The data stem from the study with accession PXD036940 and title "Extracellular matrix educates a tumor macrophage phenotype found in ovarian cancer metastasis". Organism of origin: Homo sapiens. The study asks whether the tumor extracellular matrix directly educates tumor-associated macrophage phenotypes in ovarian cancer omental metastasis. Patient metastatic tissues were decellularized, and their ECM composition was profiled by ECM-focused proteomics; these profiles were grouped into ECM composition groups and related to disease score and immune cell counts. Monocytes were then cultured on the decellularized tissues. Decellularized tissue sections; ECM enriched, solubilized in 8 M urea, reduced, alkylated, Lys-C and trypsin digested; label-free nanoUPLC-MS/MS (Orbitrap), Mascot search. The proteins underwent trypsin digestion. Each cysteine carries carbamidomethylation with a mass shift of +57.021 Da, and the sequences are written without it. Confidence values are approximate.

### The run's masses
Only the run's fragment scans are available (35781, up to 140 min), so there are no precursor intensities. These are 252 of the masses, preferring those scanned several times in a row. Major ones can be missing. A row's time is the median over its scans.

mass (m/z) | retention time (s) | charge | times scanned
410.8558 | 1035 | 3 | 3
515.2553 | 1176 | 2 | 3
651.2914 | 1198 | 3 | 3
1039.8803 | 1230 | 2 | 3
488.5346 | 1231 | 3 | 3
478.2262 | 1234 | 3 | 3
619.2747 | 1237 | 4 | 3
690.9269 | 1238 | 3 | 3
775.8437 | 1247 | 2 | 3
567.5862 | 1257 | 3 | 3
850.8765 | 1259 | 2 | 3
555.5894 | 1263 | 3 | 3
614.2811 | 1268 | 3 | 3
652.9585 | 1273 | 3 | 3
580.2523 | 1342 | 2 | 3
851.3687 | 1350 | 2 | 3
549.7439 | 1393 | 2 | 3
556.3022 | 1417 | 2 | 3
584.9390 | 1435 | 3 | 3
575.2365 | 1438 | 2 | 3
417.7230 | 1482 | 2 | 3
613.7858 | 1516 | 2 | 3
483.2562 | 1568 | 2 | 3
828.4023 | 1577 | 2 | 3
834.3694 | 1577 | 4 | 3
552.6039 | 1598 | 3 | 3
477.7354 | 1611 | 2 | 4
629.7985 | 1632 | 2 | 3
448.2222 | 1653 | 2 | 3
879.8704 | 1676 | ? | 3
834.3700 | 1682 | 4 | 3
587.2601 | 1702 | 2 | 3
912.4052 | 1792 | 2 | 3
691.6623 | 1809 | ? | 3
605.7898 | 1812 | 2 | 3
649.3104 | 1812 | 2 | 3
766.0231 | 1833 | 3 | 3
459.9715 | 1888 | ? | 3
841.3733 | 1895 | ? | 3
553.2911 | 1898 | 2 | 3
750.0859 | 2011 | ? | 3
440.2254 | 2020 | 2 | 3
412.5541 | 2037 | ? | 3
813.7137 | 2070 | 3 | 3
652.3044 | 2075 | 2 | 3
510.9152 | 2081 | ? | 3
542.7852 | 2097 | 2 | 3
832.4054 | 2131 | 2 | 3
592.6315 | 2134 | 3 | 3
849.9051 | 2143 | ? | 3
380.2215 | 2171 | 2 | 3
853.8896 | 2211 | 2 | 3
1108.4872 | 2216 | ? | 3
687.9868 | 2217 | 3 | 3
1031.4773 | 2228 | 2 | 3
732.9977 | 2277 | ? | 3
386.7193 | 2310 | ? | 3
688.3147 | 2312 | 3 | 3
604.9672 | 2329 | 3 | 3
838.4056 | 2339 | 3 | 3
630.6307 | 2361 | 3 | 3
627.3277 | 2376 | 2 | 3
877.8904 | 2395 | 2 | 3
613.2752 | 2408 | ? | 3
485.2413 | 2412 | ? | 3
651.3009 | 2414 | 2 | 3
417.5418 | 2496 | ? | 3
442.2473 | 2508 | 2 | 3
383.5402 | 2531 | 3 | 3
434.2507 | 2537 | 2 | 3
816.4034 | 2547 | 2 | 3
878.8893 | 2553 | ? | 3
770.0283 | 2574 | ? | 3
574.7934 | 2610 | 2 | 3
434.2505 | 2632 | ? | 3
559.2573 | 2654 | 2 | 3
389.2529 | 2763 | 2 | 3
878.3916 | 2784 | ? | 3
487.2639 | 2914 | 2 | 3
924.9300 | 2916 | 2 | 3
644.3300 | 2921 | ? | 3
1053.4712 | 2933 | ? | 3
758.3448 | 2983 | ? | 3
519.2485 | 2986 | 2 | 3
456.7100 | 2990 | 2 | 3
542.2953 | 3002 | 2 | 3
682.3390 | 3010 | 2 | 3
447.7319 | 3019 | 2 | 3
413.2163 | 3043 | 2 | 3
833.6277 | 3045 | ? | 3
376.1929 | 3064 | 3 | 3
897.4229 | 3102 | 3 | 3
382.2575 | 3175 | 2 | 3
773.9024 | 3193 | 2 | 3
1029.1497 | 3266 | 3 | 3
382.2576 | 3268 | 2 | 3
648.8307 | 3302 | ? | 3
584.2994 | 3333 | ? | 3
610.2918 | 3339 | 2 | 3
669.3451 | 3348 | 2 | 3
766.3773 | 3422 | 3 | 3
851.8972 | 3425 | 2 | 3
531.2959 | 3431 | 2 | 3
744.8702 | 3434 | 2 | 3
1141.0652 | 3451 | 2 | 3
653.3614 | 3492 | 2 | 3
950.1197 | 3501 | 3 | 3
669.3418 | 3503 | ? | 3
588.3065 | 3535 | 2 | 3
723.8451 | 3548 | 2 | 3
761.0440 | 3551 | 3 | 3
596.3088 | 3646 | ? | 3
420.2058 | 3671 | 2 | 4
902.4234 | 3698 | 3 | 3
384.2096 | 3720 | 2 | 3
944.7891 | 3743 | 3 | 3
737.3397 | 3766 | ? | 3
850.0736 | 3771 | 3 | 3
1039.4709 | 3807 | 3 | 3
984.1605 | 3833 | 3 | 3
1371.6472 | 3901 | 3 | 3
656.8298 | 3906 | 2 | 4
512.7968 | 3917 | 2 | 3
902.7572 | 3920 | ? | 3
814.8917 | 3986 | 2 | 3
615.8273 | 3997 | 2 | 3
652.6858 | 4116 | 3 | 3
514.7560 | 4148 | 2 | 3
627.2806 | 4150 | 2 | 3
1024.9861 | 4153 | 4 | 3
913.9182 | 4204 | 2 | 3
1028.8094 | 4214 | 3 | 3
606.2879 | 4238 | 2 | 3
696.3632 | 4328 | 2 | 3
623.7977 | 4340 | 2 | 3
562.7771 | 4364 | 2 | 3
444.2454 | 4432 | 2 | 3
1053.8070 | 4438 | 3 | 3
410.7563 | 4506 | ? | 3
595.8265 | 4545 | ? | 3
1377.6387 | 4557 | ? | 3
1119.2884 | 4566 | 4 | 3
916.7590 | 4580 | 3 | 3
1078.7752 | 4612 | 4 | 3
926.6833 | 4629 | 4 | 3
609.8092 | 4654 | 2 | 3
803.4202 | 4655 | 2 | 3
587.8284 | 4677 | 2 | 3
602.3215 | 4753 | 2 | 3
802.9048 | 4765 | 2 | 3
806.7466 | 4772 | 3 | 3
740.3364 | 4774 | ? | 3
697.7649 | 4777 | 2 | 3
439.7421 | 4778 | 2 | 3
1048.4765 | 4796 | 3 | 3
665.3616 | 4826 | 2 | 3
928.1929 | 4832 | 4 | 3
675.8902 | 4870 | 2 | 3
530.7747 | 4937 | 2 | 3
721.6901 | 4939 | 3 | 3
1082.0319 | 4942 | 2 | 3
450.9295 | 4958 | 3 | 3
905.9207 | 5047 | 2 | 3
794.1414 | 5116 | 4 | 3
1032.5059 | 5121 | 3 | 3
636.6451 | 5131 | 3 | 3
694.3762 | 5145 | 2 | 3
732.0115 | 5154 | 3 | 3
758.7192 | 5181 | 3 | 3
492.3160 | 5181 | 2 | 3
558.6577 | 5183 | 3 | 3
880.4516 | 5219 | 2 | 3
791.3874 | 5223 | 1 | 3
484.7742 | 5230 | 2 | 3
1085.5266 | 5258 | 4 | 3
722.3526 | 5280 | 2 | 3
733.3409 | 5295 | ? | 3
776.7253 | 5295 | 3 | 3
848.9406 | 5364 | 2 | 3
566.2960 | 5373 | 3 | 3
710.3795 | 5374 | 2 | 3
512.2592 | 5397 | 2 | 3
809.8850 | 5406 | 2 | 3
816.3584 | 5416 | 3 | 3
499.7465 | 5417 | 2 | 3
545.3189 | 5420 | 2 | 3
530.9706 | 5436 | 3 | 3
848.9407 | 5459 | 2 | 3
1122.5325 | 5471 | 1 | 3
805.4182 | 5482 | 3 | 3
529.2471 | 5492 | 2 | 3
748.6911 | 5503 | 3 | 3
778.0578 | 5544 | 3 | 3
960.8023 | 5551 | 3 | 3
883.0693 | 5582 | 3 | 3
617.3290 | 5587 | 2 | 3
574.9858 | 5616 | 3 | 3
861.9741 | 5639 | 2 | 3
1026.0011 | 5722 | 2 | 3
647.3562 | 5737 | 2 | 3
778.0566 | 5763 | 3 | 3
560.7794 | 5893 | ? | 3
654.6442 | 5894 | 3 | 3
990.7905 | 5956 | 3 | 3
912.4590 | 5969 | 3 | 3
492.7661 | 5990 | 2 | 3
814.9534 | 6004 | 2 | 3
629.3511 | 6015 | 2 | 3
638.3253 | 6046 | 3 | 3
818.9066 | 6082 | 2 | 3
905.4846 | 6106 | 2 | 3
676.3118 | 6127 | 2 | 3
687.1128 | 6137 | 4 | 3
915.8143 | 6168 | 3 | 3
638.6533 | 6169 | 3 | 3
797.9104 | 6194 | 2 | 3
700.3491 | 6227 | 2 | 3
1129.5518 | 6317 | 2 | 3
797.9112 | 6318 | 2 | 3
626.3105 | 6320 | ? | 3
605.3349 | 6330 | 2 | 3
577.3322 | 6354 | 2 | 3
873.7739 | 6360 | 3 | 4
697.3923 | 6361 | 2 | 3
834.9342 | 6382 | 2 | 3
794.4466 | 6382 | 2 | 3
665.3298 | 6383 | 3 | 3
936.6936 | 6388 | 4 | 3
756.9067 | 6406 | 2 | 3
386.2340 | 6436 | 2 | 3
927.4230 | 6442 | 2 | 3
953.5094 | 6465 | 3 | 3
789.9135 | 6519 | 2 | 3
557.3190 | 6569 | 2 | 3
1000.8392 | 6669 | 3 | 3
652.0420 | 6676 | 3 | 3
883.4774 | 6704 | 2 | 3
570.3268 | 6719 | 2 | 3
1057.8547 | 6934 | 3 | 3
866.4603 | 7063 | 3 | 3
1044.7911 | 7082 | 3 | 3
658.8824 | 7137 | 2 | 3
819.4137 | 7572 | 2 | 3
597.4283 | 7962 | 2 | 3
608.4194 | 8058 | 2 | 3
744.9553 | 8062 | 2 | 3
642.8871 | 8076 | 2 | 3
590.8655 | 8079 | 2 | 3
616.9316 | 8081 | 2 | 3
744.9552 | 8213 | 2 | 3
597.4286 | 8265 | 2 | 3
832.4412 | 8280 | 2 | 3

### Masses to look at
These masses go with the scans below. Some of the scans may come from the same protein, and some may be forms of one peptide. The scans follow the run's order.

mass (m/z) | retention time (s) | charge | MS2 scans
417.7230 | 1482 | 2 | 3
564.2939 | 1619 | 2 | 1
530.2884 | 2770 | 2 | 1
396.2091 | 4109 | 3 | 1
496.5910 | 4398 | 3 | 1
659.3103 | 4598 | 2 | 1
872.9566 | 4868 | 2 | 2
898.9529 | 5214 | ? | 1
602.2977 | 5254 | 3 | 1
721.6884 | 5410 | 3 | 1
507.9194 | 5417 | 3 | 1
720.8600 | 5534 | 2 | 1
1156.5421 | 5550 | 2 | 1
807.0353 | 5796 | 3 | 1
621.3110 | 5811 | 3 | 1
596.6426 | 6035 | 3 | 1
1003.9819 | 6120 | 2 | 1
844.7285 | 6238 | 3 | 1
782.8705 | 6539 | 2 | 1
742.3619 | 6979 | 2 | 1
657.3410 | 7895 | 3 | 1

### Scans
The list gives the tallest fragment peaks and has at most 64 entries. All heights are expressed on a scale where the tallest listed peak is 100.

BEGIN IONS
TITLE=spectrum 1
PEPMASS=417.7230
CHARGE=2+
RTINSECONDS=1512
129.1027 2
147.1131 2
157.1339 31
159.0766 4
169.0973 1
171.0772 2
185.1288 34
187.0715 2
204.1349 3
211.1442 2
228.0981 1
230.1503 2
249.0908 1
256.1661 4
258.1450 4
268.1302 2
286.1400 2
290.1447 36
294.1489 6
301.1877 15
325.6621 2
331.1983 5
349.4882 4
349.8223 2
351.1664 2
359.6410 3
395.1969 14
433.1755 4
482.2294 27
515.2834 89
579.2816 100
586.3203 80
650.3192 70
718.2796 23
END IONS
Sequences that fit: {"ALAPSTM[+15.9949]K": "99%"}
What each peak is:
579.28,y5+
515.28,y5-CH4SO+
586.32,y6-CH4SO+
650.32,y6+
290.14,y5++
185.13,b2+
157.13,a2+
482.23,y4+
395.20,y3+
294.15,y2+
331.20,y3-CH4SO+
433.18,int(PSTM[+15.9949])
258.15,y5-CH4SO++
256.17,b3+
268.13,int(PST-H2O)
129.10,y1-H2O+
325.66,y6++
286.14,int(PST)
147.11,y1+
230.15,y2-CH4SO+
169.10,int(AP)
249.09,int(TM[+15.9949])

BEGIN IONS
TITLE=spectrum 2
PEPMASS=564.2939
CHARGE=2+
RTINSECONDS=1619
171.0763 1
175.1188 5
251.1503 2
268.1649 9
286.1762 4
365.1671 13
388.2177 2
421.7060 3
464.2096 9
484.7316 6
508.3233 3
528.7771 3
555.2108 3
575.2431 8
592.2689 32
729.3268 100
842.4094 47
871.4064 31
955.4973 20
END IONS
Sequences that fit: {"ATLLHQSSDR": "99%"}
What each peak is:
729.33,y6+
842.41,y7+
592.27,y5+
955.50,y8+
365.17,y6++
268.16,b3-H2O+
464.21,y4+
575.24,y5-NH3+
175.12,y1+
286.18,b3+
528.78,y9++
421.71,y7++
251.15,int(LH)

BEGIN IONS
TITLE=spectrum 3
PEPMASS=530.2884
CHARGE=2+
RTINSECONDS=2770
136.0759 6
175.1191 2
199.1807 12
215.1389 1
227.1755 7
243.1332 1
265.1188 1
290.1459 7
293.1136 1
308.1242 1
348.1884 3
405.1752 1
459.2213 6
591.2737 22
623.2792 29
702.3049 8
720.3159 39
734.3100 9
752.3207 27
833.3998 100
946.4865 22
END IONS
Sequences that fit: {"LLLEDQNSK": "99%"}
What each peak is:
833.40,y7+
720.32,y6+
591.27,y5+
946.49,y8+
199.18,a2+
702.30,y6-H2O+
227.18,b2+
459.22,y4-NH3+
348.19,y3+
215.14,int(LE-CO)
243.13,int(LE)

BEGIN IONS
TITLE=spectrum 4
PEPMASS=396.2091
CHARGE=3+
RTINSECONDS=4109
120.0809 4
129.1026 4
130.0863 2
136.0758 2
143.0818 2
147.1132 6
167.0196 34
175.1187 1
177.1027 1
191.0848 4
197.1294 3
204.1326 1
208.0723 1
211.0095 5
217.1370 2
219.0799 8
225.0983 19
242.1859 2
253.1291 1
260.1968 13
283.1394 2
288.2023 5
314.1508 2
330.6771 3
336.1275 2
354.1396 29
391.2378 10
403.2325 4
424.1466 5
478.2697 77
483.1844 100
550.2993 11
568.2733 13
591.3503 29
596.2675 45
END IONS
Sequences that fit: {"SHEEILSMLK": "99%"}
What each peak is:
483.18,b4+
478.27,y4+
596.27,b5+
591.35,y5+
354.14,b3+
225.10,b2+
260.20,y2+
568.27,a5+
550.30,y9++
391.24,y3+
219.08,int(SM)
147.11,y1+
191.08,int(SM-CO)
129.10,y1-H2O+
130.09,y1-NH3+
336.13,b3-H2O+
242.19,y2-H2O+

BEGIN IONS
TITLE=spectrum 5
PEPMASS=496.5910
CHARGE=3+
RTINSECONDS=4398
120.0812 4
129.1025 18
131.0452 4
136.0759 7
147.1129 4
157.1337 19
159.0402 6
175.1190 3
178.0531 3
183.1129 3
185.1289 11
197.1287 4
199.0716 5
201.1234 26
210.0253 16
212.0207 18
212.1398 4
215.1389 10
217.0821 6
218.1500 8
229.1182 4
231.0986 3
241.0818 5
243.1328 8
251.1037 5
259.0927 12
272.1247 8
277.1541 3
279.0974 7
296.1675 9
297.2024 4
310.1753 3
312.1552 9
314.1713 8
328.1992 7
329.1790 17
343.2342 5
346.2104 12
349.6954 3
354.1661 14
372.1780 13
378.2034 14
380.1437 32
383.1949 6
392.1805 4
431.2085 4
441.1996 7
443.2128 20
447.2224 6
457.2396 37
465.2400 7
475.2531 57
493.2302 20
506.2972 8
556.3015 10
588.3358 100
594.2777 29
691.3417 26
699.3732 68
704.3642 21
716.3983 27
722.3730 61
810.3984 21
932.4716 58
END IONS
Sequences that fit: {"ALEELSEQLEQAK": "99%"}
What each peak is:
588.34,y5+
699.37,y6-NH3+
932.47,y8+
475.25,y4+
457.24,y4-H2O+
716.40,y6+
201.12,y2-NH3+
443.21,b4+
157.13,a2+
129.10,y1-H2O+
329.18,y3-NH3+
354.17,int(LEE-H2O)
372.18,int(LEE)
346.21,y3+
259.09,int(EE)
185.13,b2+
215.14,int(LE-CO)
556.30,b5+
218.15,y2+
314.17,b3+
243.13,int(LE)
328.20,y3-H2O+
217.08,int(SE)
241.08,int(EE-H2O)
199.07,int(SE-H2O)
147.11,y1+
349.70,y6-H2O++
231.10,int(EE-CO)

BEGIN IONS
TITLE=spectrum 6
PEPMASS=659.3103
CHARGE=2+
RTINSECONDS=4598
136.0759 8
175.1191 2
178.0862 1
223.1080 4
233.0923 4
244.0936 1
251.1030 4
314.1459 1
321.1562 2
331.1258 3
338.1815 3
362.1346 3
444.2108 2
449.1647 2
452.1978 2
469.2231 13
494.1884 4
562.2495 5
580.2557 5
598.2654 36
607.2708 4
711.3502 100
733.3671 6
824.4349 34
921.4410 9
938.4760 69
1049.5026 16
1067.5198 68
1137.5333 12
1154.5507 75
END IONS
Sequences that fit: {"YSENIIEMYR": "99%"}
What each peak is:
711.35,y5+
1154.55,y9+
938.48,y7+
1067.52,y8+
598.27,y4+
824.43,y6+
1049.50,y8-H2O+
469.22,y3+
1137.53,y9-NH3+
136.08,imm(Y)
580.26,y4-H2O+
607.27,b5+
223.11,a2+
494.19,b4+
233.09,b2-H2O+
251.10,b2+
362.13,b3-H2O+
331.13,int(SEN)
338.18,y2+
452.20,y3-NH3+
321.16,y2-NH3+
175.12,y1+
444.21,int(SENI)
244.09,int(EN)

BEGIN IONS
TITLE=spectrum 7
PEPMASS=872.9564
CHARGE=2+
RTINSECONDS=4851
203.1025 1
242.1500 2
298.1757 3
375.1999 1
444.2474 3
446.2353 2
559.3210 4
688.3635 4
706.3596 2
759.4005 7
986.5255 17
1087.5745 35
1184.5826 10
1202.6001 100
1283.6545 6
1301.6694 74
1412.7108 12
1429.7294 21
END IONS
Sequences that fit: {"TTLQVDTLNAELAAER": "99%"}
What each peak is:
1202.60,y11+
1301.67,y12+
1087.57,y10+
1429.73,y13+
986.53,b9+
1412.71,y13-NH3+
1184.58,y11-H2O+
1283.65,y12-H2O+
559.32,y5+
688.36,y6+
298.18,b3-H2O+
444.25,b4+
242.15,int(LQ)
446.24,y4+
706.36,y13-H2O++
375.20,y3+
203.10,b2+

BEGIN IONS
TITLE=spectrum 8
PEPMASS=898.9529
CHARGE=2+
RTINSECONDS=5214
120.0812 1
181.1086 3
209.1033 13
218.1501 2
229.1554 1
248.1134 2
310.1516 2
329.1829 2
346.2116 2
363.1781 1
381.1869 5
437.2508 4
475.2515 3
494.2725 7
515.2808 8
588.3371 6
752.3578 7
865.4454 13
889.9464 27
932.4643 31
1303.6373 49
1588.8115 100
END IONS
Relative to scan 5, this peptide measures about 309.14 Da heavier. Recurring here: that scan's y2+, y3+, y4+, y5+ and y8+. Shifted by that mass: that scan's b2+ to 494.27 (b5+ here), b4+ to 752.36 (b7+ here), b5+ to 865.45 (b8+ here).
Sequences that fit: {"HATALEELSEQLEQAK": "99%"}
What each peak is:
1588.81,y14+
1303.64,y11+
932.46,y8+
889.95,precursor-H2O++
209.10,b2+
865.45,b8+
752.36,b7+
494.27,b5+
588.34,y5+
381.19,b4+
475.25,y4+
181.11,a2+
310.15,b3+
329.18,y3-NH3+
346.21,y3+
218.15,y2+
363.18,b4-H2O+

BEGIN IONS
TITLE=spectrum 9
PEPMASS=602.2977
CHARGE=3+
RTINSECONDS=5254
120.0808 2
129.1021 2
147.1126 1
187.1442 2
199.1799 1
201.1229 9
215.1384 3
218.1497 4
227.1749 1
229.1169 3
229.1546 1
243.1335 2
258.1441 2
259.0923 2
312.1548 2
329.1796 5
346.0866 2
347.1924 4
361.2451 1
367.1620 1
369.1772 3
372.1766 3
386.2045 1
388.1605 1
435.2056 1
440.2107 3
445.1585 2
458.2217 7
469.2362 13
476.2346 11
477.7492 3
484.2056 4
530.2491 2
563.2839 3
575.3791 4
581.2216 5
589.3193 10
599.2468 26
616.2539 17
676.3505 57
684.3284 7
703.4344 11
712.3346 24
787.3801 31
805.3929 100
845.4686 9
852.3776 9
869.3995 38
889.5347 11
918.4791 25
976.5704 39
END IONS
Sequences that fit: {"[+43.0058]-KVDDDLGTIESLEEAK": "90%"}
What each peak is:
805.39,y7+
676.35,y6+
869.40,b8-H2O+
787.38,y7-H2O+
918.48,y8+
616.25,b5+
476.23,y4+
589.32,y5+
201.12,y2-NH3+
458.22,y4-H2O+
329.18,y3-H2O+
218.15,y2+
347.19,y3+
484.21,b4-NH3+
229.12,int(DL)
215.14,int(TI)
369.18,b3-NH3+
372.18,int(LEE)
243.13,int(IE)
129.10,y1-H2O+
346.09,int(DDD)
259.09,int(EE)
187.14,int(TI-CO)
445.16,int(VDDD)
147.11,y1+
435.21,b8-H2O++
386.20,b3+

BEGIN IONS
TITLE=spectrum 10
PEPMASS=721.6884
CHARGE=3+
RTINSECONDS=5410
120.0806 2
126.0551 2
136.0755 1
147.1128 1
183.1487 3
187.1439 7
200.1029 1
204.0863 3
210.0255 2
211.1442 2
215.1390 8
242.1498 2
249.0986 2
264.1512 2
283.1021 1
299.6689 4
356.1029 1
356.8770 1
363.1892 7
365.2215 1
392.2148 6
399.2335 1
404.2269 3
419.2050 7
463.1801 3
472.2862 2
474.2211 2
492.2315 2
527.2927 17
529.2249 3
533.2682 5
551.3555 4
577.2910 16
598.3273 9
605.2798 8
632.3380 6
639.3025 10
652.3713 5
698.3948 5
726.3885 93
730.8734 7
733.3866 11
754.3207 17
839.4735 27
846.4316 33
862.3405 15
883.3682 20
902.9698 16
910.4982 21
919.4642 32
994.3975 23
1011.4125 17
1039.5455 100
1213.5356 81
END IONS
Sequences that fit: {"RELQAQIAELQEDFESEK": "99%"}
What each peak is:
1039.55,b9+
726.39,b6+
839.47,b7+
994.40,y8-NH3+
910.50,b8+
883.37,y7+
754.32,y6+
527.29,b4+
1011.41,y8+
639.30,y5+
598.33,b5+
363.19,y3+
632.34,b11-NH3++
698.39,a6+
299.67,b5++
492.23,y4+
242.15,int(LQ)
474.22,y4-H2O+
120.08,imm(F)
264.15,b4++
399.23,b3+
147.11,y1+
200.10,int(QA)

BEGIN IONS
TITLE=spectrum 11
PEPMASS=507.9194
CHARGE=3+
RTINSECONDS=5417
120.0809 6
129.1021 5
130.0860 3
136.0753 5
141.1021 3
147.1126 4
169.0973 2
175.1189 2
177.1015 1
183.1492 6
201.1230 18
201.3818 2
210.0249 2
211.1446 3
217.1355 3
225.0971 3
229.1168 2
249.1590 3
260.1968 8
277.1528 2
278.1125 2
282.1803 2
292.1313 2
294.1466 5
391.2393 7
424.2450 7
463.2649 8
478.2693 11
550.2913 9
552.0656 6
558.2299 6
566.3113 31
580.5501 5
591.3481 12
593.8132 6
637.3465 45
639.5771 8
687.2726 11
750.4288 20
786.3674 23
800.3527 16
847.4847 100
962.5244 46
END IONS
Compared with scan 4, this peptide measures about 335.13 Da heavier. Shared peaks include scan 4's y1+, y2+, y3+, y4+, y5+ and y9++.
Sequences that fit: {"MGFSHEEILSMLK": "99%"}
What each peak is:
962.52,y8+
591.35,y5+
478.27,y4+
550.29,y9++
260.20,y2+
391.24,y3+
120.08,imm(F)
593.81,y10++
129.10,y1-H2O+
147.11,y1+
130.09,y1-NH3+
292.13,int(GFS)

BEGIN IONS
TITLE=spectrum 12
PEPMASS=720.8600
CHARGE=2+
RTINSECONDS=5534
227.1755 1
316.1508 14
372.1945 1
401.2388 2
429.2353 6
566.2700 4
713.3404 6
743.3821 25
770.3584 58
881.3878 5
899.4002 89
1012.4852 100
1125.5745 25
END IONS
Sequences that fit: {"SDLLLEGFNNYR": "99%"}
What each peak is:
1012.49,y8+
899.40,y7+
770.36,y6+
1125.57,y9+
316.15,b3+
713.34,y5+
429.24,b4+
881.39,y7-H2O+
566.27,y4+
401.24,a4+
227.18,int(LL)

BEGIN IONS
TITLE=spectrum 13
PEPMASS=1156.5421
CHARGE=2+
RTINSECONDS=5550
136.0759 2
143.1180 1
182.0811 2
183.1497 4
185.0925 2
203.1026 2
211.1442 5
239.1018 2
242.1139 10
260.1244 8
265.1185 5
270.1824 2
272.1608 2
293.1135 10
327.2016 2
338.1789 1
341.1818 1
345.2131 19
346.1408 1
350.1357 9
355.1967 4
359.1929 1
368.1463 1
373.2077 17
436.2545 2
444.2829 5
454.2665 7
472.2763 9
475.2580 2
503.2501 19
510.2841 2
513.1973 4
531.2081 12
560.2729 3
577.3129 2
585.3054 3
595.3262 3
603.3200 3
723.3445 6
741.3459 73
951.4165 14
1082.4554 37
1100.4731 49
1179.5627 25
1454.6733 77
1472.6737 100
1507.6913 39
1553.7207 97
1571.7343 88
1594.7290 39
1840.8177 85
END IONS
Sequences that fit: {"TTGIVMDSGDGVTHTVPIYEGY": "99%"}
What each peak is:
1472.67,b15+
1553.72,b16-H2O+
1571.73,b16+
1840.82,y17+
1454.67,b15-H2O+
741.35,y6+
1594.73,y15+
1507.69,y14+
1179.56,y10+
503.25,int(PIYE)
345.21,a4+
373.21,b4+
531.21,y4+
242.11,b3-H2O+
293.11,int(YE)
472.28,b5+
350.14,y3-H2O+
260.12,b3+
454.27,b5-H2O+
723.34,y6-H2O+
265.12,int(YE-CO)
211.14,int(PI)
444.28,a5+
355.20,b4-H2O+
183.15,int(PI-CO)
513.20,y4-H2O+
585.31,b6-H2O+
603.32,b6+
560.27,int(PIYEG)
203.10,b2+
182.08,y1+
136.08,imm(Y)
270.18,int(GIV)
272.16,int(TGI)
239.10,y2+
185.09,b2-H2O+
368.15,y3+
346.14,int(VMD)

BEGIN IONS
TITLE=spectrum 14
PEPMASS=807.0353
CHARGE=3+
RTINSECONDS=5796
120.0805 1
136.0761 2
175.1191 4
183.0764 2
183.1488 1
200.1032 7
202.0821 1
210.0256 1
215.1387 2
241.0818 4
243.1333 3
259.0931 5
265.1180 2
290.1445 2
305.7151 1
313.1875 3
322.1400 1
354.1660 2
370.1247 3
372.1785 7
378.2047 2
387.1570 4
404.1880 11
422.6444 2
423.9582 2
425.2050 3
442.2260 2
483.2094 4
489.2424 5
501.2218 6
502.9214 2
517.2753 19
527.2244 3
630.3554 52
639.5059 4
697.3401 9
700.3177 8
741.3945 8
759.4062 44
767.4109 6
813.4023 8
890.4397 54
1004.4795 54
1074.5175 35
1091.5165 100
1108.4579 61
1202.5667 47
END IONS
Sequences that fit: {"AQLEEELEEEQSNMELLNDR": "99%"}
What each peak is:
1091.52,y9+
890.44,y7+
1004.48,y8+
630.36,y5+
1202.57,y10-NH3+
759.41,y6+
517.28,y4+
404.19,y3+
700.32,b6+
741.39,y6-H2O+
813.40,b7+
372.18,int(LEE)
200.10,b2+
501.22,int(LEEE)
259.09,int(EE)
241.08,int(EE-H2O)
387.16,y3-NH3+
175.12,y1+
313.19,b3+
243.13,int(LE)
425.21,b4-NH3+
442.23,b4+
290.14,y2+
215.14,int(LE-CO)
354.17,int(LEE-H2O)
183.08,b2-NH3+
202.08,int(SN)

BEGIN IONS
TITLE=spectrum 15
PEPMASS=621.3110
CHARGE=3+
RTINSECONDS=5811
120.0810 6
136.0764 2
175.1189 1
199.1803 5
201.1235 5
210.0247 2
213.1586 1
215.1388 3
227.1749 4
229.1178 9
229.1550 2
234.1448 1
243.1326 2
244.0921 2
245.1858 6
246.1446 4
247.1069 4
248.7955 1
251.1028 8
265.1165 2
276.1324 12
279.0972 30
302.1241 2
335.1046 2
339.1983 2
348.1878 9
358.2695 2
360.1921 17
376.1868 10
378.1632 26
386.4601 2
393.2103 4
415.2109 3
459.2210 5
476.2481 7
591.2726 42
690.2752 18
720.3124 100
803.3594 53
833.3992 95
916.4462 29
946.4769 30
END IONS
Against scan 3, this peptide measures about 802.35 Da heavier. Shared peaks include that scan's y3+, y5+, y6+, y7+ and y8+.
Sequences that fit: {"[+43.0058]-KMEEEILLLEDQNSK": "85%"}
What each peak is:
720.31,y6+
833.40,y7+
803.36,b6+
591.27,y5+
946.48,y8+
916.45,b7+
690.28,b5+
348.19,y3+
476.25,y4+
199.18,int(IL-CO)
459.22,y4-NH3+
227.17,int(IL)
215.14,int(EI-CO)
244.09,int(DQ)
243.13,int(EI)
234.14,y2+

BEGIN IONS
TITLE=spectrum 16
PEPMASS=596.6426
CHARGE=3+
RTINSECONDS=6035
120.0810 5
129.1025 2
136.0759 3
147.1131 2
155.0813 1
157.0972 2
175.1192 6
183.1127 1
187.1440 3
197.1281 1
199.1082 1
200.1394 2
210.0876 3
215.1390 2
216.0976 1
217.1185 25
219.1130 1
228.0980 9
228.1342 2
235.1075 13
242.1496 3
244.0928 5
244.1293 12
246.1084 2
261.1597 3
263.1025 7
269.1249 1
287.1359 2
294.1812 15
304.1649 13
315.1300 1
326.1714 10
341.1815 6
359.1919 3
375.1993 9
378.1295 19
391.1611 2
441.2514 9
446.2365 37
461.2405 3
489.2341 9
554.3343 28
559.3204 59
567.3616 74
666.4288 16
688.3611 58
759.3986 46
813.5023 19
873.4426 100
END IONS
Relative to scan 7, this peptide measures about 43.01 Da heavier. The peaks in common include that scan's y3+, y4+, y5+ and y6+. Moved by the same mass: scan 7's b2+ to 246.11.
Sequences that fit: {"[+43.0058]-TTLQVDTLNAELAAER": "85%"}
What each peak is:
873.44,y8+
559.32,y5+
688.36,y6+
759.40,y7+
446.24,y4+
304.16,y2+
375.20,y3+
228.10,b2-H2O+
341.18,b3-H2O+
175.12,y1+
359.19,b3+
242.15,int(LQ)
187.14,int(TL-CO)
228.13,int(QV)
215.14,int(TL)
287.14,y2-NH3+
246.11,b2+
200.14,int(QV-CO)
315.13,int(NAE)
197.13,int(TL-H2O)

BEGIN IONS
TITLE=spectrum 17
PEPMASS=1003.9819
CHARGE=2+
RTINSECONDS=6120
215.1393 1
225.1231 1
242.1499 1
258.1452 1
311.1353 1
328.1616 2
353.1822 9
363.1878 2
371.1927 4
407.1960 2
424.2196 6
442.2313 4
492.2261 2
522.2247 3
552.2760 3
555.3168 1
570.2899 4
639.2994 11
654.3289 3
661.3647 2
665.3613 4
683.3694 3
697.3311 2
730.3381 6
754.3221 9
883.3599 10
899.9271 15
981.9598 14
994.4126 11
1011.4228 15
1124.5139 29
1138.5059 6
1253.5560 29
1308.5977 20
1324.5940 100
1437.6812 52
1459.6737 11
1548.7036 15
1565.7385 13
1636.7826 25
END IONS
Compared with scan 10, the neutral mass is about 156.09 Da lighter. Recurring here: that scan's y3+, y4+, y5+, y6+, y7+ and y8+. Moved by the same mass: scan 10's b4+ to 371.19 (b3+ here), b5+ to 442.23 (b4+ here), b6+ to 570.29 (b5+ here), b7+ to 683.37 (b6+ here).
Sequences that fit: {"ELQAQIAELQEDFESEK": "99%"}
What each peak is:
1324.59,y11+
1437.68,y12+
1124.51,y9+
1253.56,y10+
1636.78,y14+
1011.42,y8+
1548.70,y13-NH3+
1565.74,y13+
994.41,y8-NH3+
639.30,y5+
883.36,y7+
353.18,b3-H2O+
754.32,y6+
424.22,b4-H2O+
371.19,b3+
665.36,b6-H2O+
442.23,b4+
570.29,b5+
552.28,b5-H2O+
683.37,b6+
363.19,y3+
328.16,int(QAQ)
492.23,y4+
258.15,y2-H2O+
242.15,int(LQ)
225.12,b2-H2O+
215.14,a2+

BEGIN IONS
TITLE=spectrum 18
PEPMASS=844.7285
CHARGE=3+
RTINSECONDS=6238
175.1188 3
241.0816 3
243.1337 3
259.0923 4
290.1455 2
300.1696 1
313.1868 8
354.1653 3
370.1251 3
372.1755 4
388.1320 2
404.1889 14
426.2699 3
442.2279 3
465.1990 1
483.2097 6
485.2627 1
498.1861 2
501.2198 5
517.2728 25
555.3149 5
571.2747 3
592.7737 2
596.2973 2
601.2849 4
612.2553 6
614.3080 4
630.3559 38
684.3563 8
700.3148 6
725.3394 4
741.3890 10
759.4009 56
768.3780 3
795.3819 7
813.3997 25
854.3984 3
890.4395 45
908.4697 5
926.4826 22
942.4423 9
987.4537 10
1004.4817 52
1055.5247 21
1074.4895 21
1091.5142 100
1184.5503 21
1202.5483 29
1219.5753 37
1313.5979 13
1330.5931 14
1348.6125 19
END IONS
Compared with scan 14, the neutral mass is about 113.08 Da heavier. The peaks in common include that scan's y2+, y3+, y4+, y5+, y6+, y7+, y8+ and y9+. Moved by the same mass: scan 14's b2+ to 313.19 (b3+ here), b3+ to 426.27 (b4+ here), b4+ to 555.31 (b5+ here), b6+ to 813.40 (b7+ here), b7+ to 926.48 (b8+ here).
Sequences that fit: {"IAQLEEELEEEQSNMELLNDR": "99%"}
What each peak is:
1091.51,y9+
759.40,y6+
1004.48,y8+
890.44,y7+
630.36,y5+
1219.58,y10+
1202.55,y10-NH3+
813.40,b7+
517.27,y4+
926.48,b8+
1055.52,b9+
1074.49,y9-NH3+
1348.61,y11+
404.19,y3+
1330.59,y11-H2O+
1313.60,b11+
987.45,y8-NH3+
741.39,y6-H2O+
684.36,b6+
313.19,b3+
795.38,b7-H2O+
501.22,int(LEEE)
555.31,b5+
908.47,b8-H2O+
259.09,int(EE)
601.28,y10-H2O++
372.18,int(LEE)
241.08,int(EE-H2O)
442.23,int(AQLE)
370.13,int(EEE-H2O)
175.12,y1+
354.17,int(LEE-H2O)
426.27,b4+
243.13,int(LE)
388.13,int(EEE)
290.15,y2+

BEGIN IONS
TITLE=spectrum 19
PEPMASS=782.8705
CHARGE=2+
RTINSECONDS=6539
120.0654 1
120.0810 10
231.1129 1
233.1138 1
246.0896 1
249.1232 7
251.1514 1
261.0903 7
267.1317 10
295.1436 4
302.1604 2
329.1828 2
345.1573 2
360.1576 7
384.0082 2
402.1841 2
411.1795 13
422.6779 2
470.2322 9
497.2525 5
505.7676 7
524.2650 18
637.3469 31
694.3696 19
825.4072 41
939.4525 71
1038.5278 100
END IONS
Sequences that fit: {"LCHLLGMNVMEFT": "99%"}
What each peak is:
1038.53,b9+
939.45,b8+
825.41,b7+
637.35,b5+
694.37,b6+
524.27,b4+
411.18,b3+
120.08,imm(F)
267.13,y2+
470.23,b8++
360.16,int(VME)
261.09,int(ME)
249.12,y2-H2O+
345.16,int(MNV)
251.15,int(HL)
120.07,y1+
246.09,int(MN)

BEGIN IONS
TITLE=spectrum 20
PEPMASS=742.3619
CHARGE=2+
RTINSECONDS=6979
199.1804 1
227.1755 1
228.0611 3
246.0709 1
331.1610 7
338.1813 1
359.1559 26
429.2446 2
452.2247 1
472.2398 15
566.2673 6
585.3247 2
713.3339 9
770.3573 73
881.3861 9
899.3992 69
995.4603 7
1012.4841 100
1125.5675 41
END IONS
Relative to scan 12, the neutral mass is about 43.00 Da heavier. Shared peaks include that scan's y4+, y5+, y6+, y7+, y8+ and y9+. Shifted by that mass: scan 12's b3+ to 359.16, b4+ to 472.24.
Sequences that fit: {"[+43.0058]-SDLLLEGFNNYR": "90%"}
What each peak is:
1012.48,y8+
770.36,y6+
899.40,y7+
1125.57,y9+
359.16,b3+
472.24,b4+
881.39,y7-H2O+
713.33,y5+
331.16,a3+
995.46,y8-NH3+
566.27,y4+
228.06,b2-H2O+
585.32,b5+
338.18,y2+
246.07,b2+
227.18,int(LL)
452.22,y3+
199.18,int(LL-CO)

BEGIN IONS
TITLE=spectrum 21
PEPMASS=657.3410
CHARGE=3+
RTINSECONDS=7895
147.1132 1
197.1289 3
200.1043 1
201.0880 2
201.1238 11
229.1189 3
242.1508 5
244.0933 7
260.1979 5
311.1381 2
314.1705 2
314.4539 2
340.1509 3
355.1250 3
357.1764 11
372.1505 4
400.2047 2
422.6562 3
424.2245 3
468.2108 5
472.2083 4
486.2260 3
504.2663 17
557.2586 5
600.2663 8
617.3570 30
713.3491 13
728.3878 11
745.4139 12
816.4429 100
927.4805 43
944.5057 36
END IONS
Sequences that fit: {"DLQDQIAELQAQIDELK": "99%"}
What each peak is:
816.44,y7+
927.48,y8-NH3+
944.51,y8+
617.36,y5+
504.27,y4+
713.35,b6+
745.41,y6+
728.39,y6-NH3+
201.12,a2+
357.18,b3+
600.27,b5+
244.09,int(QD)
242.15,int(LQ)
260.20,y2+
472.21,b4+
372.15,int(QDQ)
229.12,b2+
340.15,b3-NH3+
201.09,int(AE)
314.17,int(IAE)
200.10,int(QA)
147.11,y1+

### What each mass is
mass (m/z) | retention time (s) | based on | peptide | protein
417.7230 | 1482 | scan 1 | ALAPSTM[+15.9949]K | ACTG1 (or a close relative)
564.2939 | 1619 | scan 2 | ATLLHQSSDR | MYH10
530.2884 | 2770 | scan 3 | LLLEDQNSK | MYH10 (or a close relative)
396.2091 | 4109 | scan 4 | SHEEILSMLK | MYH10
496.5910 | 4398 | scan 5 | ALEELSEQLEQAK | MYH10
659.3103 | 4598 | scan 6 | YSENIIEMYR | MYH10
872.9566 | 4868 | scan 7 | TTLQVDTLNAELAAER | MYH10
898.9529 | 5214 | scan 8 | HATALEELSEQLEQAK | MYH10
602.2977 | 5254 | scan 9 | [+43.0058]-KVDDDLGTIESLEEAK | MYH10
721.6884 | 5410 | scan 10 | RELQAQIAELQEDFESEK | MYH10
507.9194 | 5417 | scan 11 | MGFSHEEILSMLK | MYH10
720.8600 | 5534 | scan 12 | SDLLLEGFNNYR | MYH10
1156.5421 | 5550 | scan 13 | TTGIVMDSGDGVTHTVPIYEGY | ACTG1 (or a close relative)
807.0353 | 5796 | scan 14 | AQLEEELEEEQSNMELLNDR | MYH10
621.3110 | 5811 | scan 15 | [+43.0058]-KMEEEILLLEDQNSK | MYH10
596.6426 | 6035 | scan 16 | [+43.0058]-TTLQVDTLNAELAAER | MYH10
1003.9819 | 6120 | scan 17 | ELQAQIAELQEDFESEK | MYH10
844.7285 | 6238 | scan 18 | IAQLEEELEEEQSNMELLNDR | MYH10
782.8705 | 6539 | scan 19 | LCHLLGMNVMEFT | MYH10
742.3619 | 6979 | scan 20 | [+43.0058]-SDLLLEGFNNYR | MYH10
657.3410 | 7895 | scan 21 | DLQDQIAELQAQIDELK | MYH10

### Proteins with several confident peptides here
- Scans 1 and 13: 2 peptides of Actin, cytoplasmic 2 (ACTG1, P63261). These scans cover residues 148-169 and 319-326 of its 375 residues. Each could also come from a close relative.
- Scans 2, 3, 4, 5, 6, 7, 8, 9, 10, 11, 12, 14, 15, 16, 17, 18, 19, 20 and 21: 17 peptides of Myosin-10 (MYH10, P35580). These scans cover residues 134-143, 297-308, 336-348, 381-393, 604-613, 982-996, 1066-1082, 1114-1131, 1201-1216, 1379-1394, 1738-1758 and 1762-1777 of its 1976 residues. 1 of the peptides could also come from a close relative.